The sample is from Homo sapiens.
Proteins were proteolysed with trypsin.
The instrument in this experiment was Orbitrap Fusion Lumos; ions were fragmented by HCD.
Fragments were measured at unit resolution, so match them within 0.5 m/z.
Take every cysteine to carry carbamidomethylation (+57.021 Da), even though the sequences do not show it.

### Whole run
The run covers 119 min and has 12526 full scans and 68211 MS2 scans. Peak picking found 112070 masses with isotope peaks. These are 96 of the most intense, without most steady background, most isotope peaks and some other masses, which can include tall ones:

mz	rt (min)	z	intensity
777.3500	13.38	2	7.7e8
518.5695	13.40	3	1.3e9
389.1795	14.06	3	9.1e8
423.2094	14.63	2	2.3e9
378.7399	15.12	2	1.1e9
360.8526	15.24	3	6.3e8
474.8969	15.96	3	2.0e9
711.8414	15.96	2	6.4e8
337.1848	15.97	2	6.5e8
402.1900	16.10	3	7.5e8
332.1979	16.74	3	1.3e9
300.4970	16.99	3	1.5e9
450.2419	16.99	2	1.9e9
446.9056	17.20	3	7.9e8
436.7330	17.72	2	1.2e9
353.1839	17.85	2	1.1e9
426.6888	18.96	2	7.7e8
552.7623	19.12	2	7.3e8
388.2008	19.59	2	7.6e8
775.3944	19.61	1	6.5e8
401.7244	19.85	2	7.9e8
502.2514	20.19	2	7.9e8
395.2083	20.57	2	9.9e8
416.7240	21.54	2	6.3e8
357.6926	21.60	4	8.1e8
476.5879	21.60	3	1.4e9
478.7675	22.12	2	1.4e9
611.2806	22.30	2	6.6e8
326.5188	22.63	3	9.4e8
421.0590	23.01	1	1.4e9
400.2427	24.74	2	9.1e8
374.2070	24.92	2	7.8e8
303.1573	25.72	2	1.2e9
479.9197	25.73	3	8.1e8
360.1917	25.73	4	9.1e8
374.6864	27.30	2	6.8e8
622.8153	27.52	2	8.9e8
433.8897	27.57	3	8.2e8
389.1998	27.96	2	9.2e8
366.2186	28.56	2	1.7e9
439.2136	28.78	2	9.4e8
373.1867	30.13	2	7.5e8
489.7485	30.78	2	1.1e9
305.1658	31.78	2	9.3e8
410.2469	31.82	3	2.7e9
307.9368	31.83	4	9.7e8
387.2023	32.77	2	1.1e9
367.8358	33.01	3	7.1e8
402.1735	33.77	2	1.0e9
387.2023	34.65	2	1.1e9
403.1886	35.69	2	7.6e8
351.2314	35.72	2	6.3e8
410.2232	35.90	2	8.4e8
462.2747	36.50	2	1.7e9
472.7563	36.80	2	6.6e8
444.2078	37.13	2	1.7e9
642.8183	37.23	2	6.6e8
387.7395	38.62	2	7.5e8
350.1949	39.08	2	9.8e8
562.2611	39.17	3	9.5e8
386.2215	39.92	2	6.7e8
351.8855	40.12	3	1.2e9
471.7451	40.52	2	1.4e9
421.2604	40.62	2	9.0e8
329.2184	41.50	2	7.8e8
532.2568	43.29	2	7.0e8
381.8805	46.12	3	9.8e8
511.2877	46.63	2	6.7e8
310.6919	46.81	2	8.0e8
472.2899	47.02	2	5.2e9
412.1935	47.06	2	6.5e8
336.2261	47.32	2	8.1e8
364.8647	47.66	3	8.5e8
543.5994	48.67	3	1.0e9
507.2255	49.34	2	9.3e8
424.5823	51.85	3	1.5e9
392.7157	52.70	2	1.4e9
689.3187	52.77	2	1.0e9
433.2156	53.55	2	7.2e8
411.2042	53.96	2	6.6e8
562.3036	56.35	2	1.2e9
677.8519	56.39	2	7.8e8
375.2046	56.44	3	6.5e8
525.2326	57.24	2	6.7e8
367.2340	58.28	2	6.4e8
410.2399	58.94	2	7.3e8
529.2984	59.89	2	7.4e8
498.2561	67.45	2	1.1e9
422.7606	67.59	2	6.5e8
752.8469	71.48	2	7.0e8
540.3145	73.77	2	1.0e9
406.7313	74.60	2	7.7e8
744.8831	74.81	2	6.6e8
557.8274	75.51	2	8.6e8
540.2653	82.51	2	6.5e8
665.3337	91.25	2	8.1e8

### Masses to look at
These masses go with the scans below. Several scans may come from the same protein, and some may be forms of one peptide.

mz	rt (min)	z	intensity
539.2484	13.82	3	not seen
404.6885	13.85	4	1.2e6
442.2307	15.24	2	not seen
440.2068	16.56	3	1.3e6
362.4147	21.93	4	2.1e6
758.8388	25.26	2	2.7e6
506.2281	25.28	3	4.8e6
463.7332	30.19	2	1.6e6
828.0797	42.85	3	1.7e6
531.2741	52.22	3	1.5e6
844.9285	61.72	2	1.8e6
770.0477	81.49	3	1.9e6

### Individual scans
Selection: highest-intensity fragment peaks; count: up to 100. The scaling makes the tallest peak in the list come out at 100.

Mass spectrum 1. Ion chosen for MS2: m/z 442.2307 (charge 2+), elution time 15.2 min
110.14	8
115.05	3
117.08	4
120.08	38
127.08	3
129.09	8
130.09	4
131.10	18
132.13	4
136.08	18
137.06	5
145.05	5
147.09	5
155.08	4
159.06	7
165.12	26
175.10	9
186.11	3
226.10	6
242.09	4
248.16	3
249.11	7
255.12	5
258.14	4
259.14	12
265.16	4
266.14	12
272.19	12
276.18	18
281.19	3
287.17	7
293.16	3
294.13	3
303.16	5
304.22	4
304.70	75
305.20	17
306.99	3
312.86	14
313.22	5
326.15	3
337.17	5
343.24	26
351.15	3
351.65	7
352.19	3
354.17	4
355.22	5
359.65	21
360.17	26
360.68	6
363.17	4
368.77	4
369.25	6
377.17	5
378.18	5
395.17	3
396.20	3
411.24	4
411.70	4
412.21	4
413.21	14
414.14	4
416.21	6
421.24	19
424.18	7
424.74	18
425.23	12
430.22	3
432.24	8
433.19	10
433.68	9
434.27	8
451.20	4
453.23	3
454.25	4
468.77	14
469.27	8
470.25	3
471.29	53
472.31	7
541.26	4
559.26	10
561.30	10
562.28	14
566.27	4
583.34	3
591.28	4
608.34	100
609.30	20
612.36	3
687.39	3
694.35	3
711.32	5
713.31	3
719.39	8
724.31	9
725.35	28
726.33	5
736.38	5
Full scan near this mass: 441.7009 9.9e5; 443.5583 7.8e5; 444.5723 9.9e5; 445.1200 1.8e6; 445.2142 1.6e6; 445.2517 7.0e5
Assignments: y1 (175.10); y2 (272.19); y3 (343.24); y4 (471.29); y5 (608.34); y5^2 (304.70); y6 (736.38); b2 (276.18); b3 (413.21); b4 (541.26); b5 (612.36); y2-17 (255.12); y4-17 (454.25); y5-17 (591.28); y6-17 (719.39); b2-18 (258.14); b2-17 (259.14); b3-18 (395.17); a2 (248.16); prec-18^2 (433.19); H immonium (110.14); b3 13C (414.14); y4 13C (472.31); y5 13C (609.30)
Putative peptide: FQHQAPR (99%)
Source protein: pre-mRNA 3' end processing protein WDR33 (WDR33, Q9C0J8)

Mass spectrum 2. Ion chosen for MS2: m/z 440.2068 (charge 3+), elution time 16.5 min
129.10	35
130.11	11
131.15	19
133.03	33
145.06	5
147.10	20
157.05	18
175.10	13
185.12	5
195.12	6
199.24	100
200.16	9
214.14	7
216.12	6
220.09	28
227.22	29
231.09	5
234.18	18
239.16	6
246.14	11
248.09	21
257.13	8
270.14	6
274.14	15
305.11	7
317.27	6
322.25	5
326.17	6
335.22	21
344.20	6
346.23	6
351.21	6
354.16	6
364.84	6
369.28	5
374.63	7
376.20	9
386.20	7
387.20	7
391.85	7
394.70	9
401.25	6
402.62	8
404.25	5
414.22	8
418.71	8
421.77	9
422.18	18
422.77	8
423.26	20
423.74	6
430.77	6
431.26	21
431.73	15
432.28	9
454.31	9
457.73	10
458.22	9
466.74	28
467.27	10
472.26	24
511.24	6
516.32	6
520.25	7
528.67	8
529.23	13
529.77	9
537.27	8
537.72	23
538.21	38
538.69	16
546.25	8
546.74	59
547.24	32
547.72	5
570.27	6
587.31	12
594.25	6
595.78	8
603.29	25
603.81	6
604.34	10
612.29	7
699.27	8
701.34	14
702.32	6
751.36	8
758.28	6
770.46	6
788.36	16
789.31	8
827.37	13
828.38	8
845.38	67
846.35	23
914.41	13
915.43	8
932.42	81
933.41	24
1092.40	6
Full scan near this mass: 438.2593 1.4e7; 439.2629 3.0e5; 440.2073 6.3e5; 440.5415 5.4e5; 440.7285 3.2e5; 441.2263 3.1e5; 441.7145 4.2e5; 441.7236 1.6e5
Assignments: y1 (147.10); y2 (234.18); y3 (335.22); y4 (472.26); y5 (587.31); y6 (701.34); y6^2 (351.21); y7 (788.36); y7^2 (394.70); y8 (845.38); y8^2 (423.26); y9 (932.42); y9^2 (466.74); y10 (1092.40); y10^2 (546.74); y11^2 (603.29); b2 (227.22); b3 (387.20); y1-18 (129.10); y2-18 (216.12); y3-18 (317.27); y5-17 (570.27); y8-18 (827.37); y8-18^2 (414.22); y9-18 (914.41); y9-18^2 (457.73); b3-18 (369.28); a2 (199.24); y6 13C (702.32); y7 13C (789.31); y8 13C (846.35); y9 13C (933.41)
Putative peptide: ILCSGSNDHTSK (99%)
Source protein: pre-mRNA 3' end processing protein WDR33 (WDR33, Q9C0J8)

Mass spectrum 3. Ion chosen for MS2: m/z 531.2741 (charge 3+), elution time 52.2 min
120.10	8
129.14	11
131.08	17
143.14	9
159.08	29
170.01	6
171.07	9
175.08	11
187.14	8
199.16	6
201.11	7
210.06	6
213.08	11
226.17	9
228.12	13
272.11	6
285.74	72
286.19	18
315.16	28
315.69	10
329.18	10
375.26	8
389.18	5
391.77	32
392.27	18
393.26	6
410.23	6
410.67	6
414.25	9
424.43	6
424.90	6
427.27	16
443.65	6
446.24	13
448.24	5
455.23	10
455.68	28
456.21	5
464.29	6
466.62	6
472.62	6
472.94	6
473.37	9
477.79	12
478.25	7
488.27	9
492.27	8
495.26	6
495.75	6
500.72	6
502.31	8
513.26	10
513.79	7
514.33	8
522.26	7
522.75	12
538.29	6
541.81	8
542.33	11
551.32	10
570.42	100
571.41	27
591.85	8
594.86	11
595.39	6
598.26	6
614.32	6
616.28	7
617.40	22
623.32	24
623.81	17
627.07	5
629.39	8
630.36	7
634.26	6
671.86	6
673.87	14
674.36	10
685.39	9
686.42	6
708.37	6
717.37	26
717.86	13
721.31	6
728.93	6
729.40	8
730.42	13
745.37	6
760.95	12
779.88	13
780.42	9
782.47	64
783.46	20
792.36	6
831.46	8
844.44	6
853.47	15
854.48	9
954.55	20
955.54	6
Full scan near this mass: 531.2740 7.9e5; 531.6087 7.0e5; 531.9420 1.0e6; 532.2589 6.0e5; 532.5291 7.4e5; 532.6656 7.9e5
Assignments: y1 (175.08); y4 (473.37); y5 (570.42); y5^2 (285.74); y6 (685.39); y7 (782.47); y7^2 (391.77); y8 (853.47); y8^2 (427.27); y9 (954.55); y9^2 (477.79); y11^2 (594.86); y12^2 (623.32); y13^2 (673.87); y14^2 (717.37); y15^2 (760.95); b2 (159.08); b3-18 (228.12); b4-18 (329.18); b8-18 (721.31); b9-18 (792.36); a2 (131.08); y10^2 or b12-18^2 (551.32); F immonium (120.10); y5 13C (571.41); y7 13C (783.46); y8 13C (854.48); y9 13C (955.54)
Putative peptide: ASSTGSFTAPDPGLKR (99%)
Source protein: SURP and G-patch domain-containing protein 1 (SUGP1, Q8IWZ8)

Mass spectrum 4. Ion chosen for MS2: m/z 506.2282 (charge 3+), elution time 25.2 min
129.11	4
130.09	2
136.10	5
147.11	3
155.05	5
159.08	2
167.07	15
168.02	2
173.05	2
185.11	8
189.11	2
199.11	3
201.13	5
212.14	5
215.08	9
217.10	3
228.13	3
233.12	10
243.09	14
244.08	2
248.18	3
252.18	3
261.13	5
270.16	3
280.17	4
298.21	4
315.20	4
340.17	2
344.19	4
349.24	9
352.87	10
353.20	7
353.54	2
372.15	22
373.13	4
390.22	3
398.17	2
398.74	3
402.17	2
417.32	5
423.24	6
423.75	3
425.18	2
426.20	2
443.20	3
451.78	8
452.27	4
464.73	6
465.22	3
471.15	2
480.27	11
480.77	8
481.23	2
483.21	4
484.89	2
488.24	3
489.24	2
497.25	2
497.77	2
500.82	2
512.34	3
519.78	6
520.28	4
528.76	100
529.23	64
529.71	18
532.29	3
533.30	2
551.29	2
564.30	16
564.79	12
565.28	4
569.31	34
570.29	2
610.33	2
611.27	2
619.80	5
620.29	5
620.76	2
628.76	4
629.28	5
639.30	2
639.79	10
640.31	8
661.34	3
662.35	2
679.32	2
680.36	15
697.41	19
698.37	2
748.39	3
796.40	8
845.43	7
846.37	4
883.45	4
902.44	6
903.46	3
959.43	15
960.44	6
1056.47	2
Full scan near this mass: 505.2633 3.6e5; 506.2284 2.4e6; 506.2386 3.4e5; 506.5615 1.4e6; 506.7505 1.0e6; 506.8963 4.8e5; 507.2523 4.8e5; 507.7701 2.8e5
Assignments: y1 (147.11); y4 (417.32); y5 (532.29); y6 (661.34); y7 (748.39); y8 (845.43); y8^2 (423.24); y9 (902.44); y9^2 (451.78); y10 (959.43); y10^2 (480.27); y11 (1056.47); y11^2 (528.76); y11^3 (352.87); y12^2 (564.30); b3 (390.22); b3-18 (372.15); a2 (233.12); b2-18 or y3-18 (243.09); b3-18 13C (373.13); y6 13C (662.35); y8 13C (846.37); y9 13C (903.46); y10 13C (960.44)
Putative peptide: EMEAPGGPSEDRGGK (99%)
Source protein: pre-mRNA 3' end processing protein WDR33 (WDR33, Q9C0J8)

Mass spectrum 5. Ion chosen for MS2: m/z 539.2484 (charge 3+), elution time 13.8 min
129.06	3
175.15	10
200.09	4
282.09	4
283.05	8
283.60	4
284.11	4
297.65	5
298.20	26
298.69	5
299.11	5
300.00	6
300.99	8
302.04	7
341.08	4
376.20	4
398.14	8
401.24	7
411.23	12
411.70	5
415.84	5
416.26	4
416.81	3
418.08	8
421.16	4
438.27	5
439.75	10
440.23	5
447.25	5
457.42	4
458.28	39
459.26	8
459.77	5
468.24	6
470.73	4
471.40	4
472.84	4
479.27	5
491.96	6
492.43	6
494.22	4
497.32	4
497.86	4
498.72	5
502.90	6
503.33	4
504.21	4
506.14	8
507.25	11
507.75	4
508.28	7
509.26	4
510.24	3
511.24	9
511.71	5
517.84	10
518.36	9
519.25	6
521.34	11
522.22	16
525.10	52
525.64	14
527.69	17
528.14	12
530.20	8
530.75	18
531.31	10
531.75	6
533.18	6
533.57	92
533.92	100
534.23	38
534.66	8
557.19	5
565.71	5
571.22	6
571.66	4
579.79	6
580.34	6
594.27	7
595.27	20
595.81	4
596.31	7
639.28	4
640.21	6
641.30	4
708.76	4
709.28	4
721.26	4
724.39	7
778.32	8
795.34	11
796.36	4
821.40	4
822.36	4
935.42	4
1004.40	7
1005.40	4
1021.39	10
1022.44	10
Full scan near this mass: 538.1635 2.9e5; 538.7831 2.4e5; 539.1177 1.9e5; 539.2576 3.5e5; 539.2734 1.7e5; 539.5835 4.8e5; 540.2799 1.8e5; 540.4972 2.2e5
Assignments: y1 (175.15); y3 (401.24); y4 (458.28); y5 (595.27); y6 (724.39); y7 (821.40); y7^2 (411.23); y8^2 (439.75); y9 (935.42); y9^2 (468.24); y13^2 (708.76); b1 (200.09); b4 (594.27); b7 (795.34); b7^2 (398.14); b9 (1021.39); b9^2 (511.24); prec-18^3 (533.57); y4 13C (459.26); b7 13C (796.36)
Putative peptide: [Carbamyl]-RHEQSGGPEHGPER (50%); or none of these (50%)
Source protein: pre-mRNA 3' end processing protein WDR33 (WDR33, Q9C0J8), if the peptide is right

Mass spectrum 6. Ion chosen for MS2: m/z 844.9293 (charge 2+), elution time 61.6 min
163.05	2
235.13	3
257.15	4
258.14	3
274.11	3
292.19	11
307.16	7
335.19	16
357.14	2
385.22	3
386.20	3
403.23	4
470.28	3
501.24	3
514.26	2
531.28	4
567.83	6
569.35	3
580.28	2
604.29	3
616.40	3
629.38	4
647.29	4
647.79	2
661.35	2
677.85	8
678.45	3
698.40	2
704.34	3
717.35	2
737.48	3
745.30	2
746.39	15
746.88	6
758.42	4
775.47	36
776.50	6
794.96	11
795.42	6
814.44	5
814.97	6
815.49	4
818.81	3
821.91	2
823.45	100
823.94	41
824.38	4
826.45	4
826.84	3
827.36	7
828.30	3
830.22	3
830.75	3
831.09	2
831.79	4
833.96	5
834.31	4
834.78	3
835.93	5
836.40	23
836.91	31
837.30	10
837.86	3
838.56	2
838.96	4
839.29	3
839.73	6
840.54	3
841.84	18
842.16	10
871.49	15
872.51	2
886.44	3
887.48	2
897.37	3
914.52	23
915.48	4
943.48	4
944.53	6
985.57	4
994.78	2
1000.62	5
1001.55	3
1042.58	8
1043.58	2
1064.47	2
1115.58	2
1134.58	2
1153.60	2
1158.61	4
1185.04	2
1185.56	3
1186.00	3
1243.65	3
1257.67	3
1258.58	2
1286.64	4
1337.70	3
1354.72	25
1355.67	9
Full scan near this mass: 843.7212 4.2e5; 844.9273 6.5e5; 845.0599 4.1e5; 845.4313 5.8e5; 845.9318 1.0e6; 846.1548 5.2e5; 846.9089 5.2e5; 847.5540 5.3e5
Assignments: y3 (403.23); y4 (531.28); y5 (678.45); y6 (775.47); y8 (985.57); y9 (1042.58); y11 (1257.67); y12 (1354.72); y13^2 (746.39); y14^2 (794.96); b3 (335.19); b6 (647.29); b7 (704.34); b9 (914.52); b11 (1158.61); b12 (1286.64); y2-18 (257.15); y3-18 (385.22); y3-17 (386.20); y4-17 (514.26); y5-17 (661.35); y6-17 (758.42); y7-17 (871.49); y10-17 (1153.60); y12-17 (1337.70); b5-18 (501.24); b9-17 (897.37); a3 (307.16); prec-17^2 (836.91); y6 13C (776.50); y7-17 13C (872.51); b9 13C (915.48); y9 13C (1043.58); y11 13C (1258.58); y12 13C (1355.67)
Putative peptide: [Carbamyl]-GPHPSQGPIPFQQQK (80%); or none of these (20%)
Source protein: pre-mRNA 3' end processing protein WDR33 (WDR33, Q9C0J8), if the peptide is right

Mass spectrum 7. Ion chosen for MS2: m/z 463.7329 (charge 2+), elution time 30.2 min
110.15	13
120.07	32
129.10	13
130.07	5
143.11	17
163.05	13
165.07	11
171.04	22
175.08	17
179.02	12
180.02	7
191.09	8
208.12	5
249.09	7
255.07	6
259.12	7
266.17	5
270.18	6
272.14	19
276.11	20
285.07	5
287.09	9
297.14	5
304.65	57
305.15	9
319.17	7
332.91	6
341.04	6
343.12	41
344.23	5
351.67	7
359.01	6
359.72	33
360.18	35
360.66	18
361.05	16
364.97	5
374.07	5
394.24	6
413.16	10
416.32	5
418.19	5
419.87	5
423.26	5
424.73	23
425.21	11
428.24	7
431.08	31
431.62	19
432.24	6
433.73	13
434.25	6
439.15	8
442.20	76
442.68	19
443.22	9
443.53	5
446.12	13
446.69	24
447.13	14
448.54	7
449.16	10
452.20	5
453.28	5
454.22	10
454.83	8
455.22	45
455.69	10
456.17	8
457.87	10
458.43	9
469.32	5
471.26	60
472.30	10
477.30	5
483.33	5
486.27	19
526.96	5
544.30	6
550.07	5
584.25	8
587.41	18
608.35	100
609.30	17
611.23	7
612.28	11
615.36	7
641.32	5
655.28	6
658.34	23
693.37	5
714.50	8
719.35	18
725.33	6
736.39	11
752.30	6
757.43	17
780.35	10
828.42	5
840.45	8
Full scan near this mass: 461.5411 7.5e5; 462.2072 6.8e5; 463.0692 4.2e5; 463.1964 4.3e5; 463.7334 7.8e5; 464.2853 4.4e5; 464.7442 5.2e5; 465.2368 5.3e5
Compared with scan 1, this peptide measures about 43.00 Da heavier. The peaks in common include that scan's y1, y2, y3, y4, y5, y5^2 and y6. Shifted by that mass: scan 1's b2 to 319.17, b4 to 584.25, b5 to 655.28.
Assignments: y1 (175.08); y2 (272.14); y3 (343.12); y4 (471.26); y5 (608.35); y5^2 (304.65); y6 (736.39); b1 (191.09); b2 (319.17); b4 (584.25); b5 (655.28); b6 (752.30); y6-17 (719.35); b3-17 (439.15); a1 (163.05); a3 (428.24); H immonium (110.15); F immonium (120.07); y4 13C (472.30); y5 13C (609.30)
Putative peptide: [Carbamyl]-FQHQAPR (85%); or none of these (15%)
Source protein: pre-mRNA 3' end processing protein WDR33 (WDR33, Q9C0J8)

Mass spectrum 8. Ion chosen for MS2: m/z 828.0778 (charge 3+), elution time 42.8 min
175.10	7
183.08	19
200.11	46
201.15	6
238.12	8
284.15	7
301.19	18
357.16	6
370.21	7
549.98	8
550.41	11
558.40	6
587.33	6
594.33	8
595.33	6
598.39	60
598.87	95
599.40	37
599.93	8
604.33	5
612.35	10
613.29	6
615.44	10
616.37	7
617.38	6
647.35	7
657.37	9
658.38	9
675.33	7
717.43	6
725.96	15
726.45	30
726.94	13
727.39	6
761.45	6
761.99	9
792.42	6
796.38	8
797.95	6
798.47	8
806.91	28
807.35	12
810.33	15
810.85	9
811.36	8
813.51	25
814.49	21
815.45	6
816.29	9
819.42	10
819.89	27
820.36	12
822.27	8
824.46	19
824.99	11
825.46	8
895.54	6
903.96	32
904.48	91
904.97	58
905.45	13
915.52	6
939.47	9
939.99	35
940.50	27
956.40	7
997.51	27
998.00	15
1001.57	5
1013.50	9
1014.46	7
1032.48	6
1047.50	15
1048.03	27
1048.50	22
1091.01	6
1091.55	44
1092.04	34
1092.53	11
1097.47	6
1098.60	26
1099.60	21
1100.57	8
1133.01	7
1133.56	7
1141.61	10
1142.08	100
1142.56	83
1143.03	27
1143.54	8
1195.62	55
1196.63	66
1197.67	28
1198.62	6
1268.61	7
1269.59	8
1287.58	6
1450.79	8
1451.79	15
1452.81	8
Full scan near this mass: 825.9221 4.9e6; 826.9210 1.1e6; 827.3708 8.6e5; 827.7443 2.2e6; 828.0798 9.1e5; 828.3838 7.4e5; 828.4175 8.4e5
Assignments: none made
Putative peptide: none found

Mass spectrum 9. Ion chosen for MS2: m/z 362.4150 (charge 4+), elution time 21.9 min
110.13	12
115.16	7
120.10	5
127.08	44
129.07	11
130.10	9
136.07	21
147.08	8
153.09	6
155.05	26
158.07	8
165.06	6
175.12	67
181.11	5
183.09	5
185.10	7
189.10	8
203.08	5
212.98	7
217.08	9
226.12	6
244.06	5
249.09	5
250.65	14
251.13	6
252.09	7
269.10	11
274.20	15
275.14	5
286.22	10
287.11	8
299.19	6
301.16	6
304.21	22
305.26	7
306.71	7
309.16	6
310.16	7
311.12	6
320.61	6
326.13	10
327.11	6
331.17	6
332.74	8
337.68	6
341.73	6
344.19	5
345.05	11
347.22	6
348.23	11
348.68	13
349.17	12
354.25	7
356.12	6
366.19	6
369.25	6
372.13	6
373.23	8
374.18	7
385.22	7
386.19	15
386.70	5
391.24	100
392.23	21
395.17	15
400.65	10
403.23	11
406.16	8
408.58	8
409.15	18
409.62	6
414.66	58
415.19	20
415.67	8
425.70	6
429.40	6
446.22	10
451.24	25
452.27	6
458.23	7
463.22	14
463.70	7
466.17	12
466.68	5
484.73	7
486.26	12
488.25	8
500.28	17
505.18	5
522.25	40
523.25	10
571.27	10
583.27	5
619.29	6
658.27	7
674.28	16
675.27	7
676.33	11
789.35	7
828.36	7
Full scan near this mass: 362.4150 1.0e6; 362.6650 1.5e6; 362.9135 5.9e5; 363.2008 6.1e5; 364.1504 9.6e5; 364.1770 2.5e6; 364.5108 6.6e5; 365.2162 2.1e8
Assignments: y1 (175.12); y2 (304.21); y3 (391.24); y4 (522.25); y5 (619.29); y6 (676.33); b2 (155.05); b4 (366.19); b7^2 (386.19); b8 (828.36); b8^2 (414.66); b9^2 (463.22); y1-17 (158.07); y2-18 (286.22); y3-18 (373.23); y4-17 (505.18); b4-17 (349.17); b5-17 (486.26); a2 (127.08); H immonium (110.13); y3 13C (392.23); y4 13C (523.25)
Putative peptide: GPPNHHMGPMSER (99%)
Source protein: pre-mRNA 3' end processing protein WDR33 (WDR33, Q9C0J8)

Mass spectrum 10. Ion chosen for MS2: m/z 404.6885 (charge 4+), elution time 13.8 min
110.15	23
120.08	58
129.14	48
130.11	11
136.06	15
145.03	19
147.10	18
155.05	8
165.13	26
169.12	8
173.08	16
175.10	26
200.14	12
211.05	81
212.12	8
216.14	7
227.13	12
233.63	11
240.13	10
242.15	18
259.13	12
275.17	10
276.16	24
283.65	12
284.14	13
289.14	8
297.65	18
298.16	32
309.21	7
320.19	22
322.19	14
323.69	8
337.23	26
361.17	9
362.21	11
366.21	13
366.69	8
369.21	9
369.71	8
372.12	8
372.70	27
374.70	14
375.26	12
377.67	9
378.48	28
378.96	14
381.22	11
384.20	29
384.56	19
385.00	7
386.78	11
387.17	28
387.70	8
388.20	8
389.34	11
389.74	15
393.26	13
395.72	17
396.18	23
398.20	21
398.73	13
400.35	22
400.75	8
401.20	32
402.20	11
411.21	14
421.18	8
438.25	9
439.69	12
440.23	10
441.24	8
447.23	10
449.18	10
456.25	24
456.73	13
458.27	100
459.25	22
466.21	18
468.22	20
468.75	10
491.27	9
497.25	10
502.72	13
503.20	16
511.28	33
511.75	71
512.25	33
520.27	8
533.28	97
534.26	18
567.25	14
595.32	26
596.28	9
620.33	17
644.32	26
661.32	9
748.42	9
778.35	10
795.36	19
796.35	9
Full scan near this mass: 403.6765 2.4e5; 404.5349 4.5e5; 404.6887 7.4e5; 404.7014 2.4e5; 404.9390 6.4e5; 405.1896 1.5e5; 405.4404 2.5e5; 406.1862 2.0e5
Assignments: y1 (175.10); y3 (401.20); y4 (458.27); y5 (595.32); y7^2 (411.21); y8^2 (439.69); y9^2 (468.22); b1 (200.14); b2 (337.23); b2^2 (169.12); b3 (466.21); b6^2 (369.71); b7 (795.36); b7^2 (398.20); b9^2 (511.28); b2-17 (320.19); b3-17 (449.18); a2 (309.21); y3-17 or y11^3 (384.20); H immonium (110.15); y3 13C (402.20); y4 13C (459.25); y5 13C (596.28); b7 13C (796.35)
Putative peptide: [Carbamyl]-RHEQSGGPEHGPER (85%); or none of these (15%)
Source protein: pre-mRNA 3' end processing protein WDR33 (WDR33, Q9C0J8)

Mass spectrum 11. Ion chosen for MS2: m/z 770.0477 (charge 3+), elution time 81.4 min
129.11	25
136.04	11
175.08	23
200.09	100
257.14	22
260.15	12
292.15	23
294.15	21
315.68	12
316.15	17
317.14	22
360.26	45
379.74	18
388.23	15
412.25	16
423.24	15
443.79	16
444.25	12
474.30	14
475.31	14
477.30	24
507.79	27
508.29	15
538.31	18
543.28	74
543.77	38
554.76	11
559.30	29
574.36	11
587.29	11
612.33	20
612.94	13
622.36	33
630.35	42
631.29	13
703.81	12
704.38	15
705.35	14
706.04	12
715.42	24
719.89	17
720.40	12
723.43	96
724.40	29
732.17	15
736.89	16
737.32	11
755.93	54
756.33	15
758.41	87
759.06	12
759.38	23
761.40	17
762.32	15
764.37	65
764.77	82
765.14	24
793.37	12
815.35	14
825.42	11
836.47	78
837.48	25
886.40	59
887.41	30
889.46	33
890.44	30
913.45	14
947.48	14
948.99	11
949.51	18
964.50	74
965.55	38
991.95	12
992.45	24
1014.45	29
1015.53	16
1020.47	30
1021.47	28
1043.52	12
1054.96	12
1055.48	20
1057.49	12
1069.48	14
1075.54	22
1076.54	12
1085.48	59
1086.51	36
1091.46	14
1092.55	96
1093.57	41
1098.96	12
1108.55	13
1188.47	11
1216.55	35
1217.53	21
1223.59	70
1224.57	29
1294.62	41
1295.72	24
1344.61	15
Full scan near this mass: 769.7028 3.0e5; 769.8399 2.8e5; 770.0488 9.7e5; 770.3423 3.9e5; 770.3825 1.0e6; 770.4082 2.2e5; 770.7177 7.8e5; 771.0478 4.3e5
Assignments: y1 (175.08); y3 (360.26); y4 (475.31); y5 (622.36); y6 (723.43); y7 (836.47); y8 (964.50); y9 (1092.55); y10 (1223.59); y11 (1294.62); y16^2 (948.99); y18^2 (1055.48); b1 (200.09); b3 (412.25); b4 (559.30); b5 (630.35); b5^2 (315.68); b6 (758.41); b6^2 (379.74); b7 (886.40); b7^2 (443.79); b8 (1014.45); b8^2 (507.79); b9 (1085.48); b9^2 (543.28); b10 (1216.55); b11 (1344.61); b12^2 (736.89); b13^2 (793.37); y8-17 (947.48); y9-17 (1075.54); y10^2 or b5-18 (612.33); prec-18^3 (764.37); b5 13C (631.29); y6 13C (724.40); y7 13C (837.48); b7 13C (887.41); y8 13C (965.55); b8 13C (1015.53); y9-17 13C (1076.54); b9 13C (1086.51); y9 13C (1093.57); b10 13C (1217.53); y10 13C (1224.57); y11 13C (1295.72)
Putative peptide: [Carbamyl]-RPDFAQQQAMQQLTFDGKR (80%); or none of these (20%)
Source protein: pre-mRNA 3' end processing protein WDR33 (WDR33, Q9C0J8), if the peptide is right

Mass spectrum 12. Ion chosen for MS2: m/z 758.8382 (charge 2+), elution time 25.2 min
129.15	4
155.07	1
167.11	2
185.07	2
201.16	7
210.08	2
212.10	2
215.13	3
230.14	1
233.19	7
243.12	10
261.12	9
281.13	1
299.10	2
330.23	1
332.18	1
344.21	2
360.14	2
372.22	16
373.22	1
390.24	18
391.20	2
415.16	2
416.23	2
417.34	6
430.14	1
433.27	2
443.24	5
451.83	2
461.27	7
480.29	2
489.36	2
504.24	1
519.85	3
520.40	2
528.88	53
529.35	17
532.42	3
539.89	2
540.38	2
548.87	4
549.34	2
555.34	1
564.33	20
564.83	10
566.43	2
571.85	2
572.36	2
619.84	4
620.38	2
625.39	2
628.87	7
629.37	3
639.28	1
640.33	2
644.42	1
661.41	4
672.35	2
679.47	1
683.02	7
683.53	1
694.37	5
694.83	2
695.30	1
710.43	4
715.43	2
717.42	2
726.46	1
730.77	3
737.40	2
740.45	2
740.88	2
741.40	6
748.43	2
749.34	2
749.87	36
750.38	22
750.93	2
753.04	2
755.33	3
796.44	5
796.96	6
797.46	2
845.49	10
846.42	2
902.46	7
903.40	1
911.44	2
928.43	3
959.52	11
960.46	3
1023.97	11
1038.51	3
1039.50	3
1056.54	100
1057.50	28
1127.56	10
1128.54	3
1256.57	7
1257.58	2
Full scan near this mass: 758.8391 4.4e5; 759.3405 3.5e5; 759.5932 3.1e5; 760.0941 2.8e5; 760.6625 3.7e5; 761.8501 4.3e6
Same neutral mass as scan 4, at another charge and at about the same time. The peaks in common include that scan's y5, y6, y8, y9, y10, y11, y11^2 and y12^2.
Assignments: y4 (417.34); y5 (532.42); y6 (661.41); y8 (845.49); y9 (902.46); y10 (959.52); y11 (1056.54); y11^2 (528.88); y12 (1127.56); y12^2 (564.33); y14^2 (694.37); b3 (390.24); b4 (461.27); b7 (672.35); y1-18 (129.15); y11-18 (1038.51); b2-18 (243.12); b3-18 (372.22); b4-18 (443.24); a2 (233.19); a8 (741.40); b2 or y3 (261.12); prec-18^2 (749.87); b3-18 13C (373.22); b3 13C (391.20); y8 13C (846.42); y9 13C (903.40); y10 13C (960.46); y11 13C (1057.50); y12 13C (1128.54)
Putative peptide: EMEAPGGPSEDRGGK (99%)
Source protein: pre-mRNA 3' end processing protein WDR33 (WDR33, Q9C0J8)

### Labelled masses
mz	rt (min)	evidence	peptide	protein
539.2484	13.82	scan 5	[Carbamyl]-RHEQSGGPEHGPER (uncertain)	WDR33, if the peptide is right
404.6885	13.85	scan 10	[Carbamyl]-RHEQSGGPEHGPER	WDR33
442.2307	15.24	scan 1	FQHQAPR	WDR33
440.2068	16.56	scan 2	ILCSGSNDHTSK	WDR33
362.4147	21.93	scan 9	GPPNHHMGPMSER	WDR33
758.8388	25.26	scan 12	EMEAPGGPSEDRGGK	WDR33
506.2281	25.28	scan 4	EMEAPGGPSEDRGGK	WDR33
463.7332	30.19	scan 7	[Carbamyl]-FQHQAPR	WDR33
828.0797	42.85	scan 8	unlabelled	-
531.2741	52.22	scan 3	ASSTGSFTAPDPGLKR	SUGP1
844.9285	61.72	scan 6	[Carbamyl]-GPHPSQGPIPFQQQK (uncertain)	WDR33, if the peptide is right
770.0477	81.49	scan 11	[Carbamyl]-RPDFAQQQAMQQLTFDGKR (uncertain)	WDR33, if the peptide is right

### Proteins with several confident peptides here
- Scans 1, 2, 4, 7, 9, 10 and 12: 5 peptides of pre-mRNA 3' end processing protein WDR33 (WDR33, Q9C0J8). These scans cover residues 17-23, 389-400, 961-987 and 1246-1260 of its 1336 residues. Scans 5, 6 and 11 may belong here too.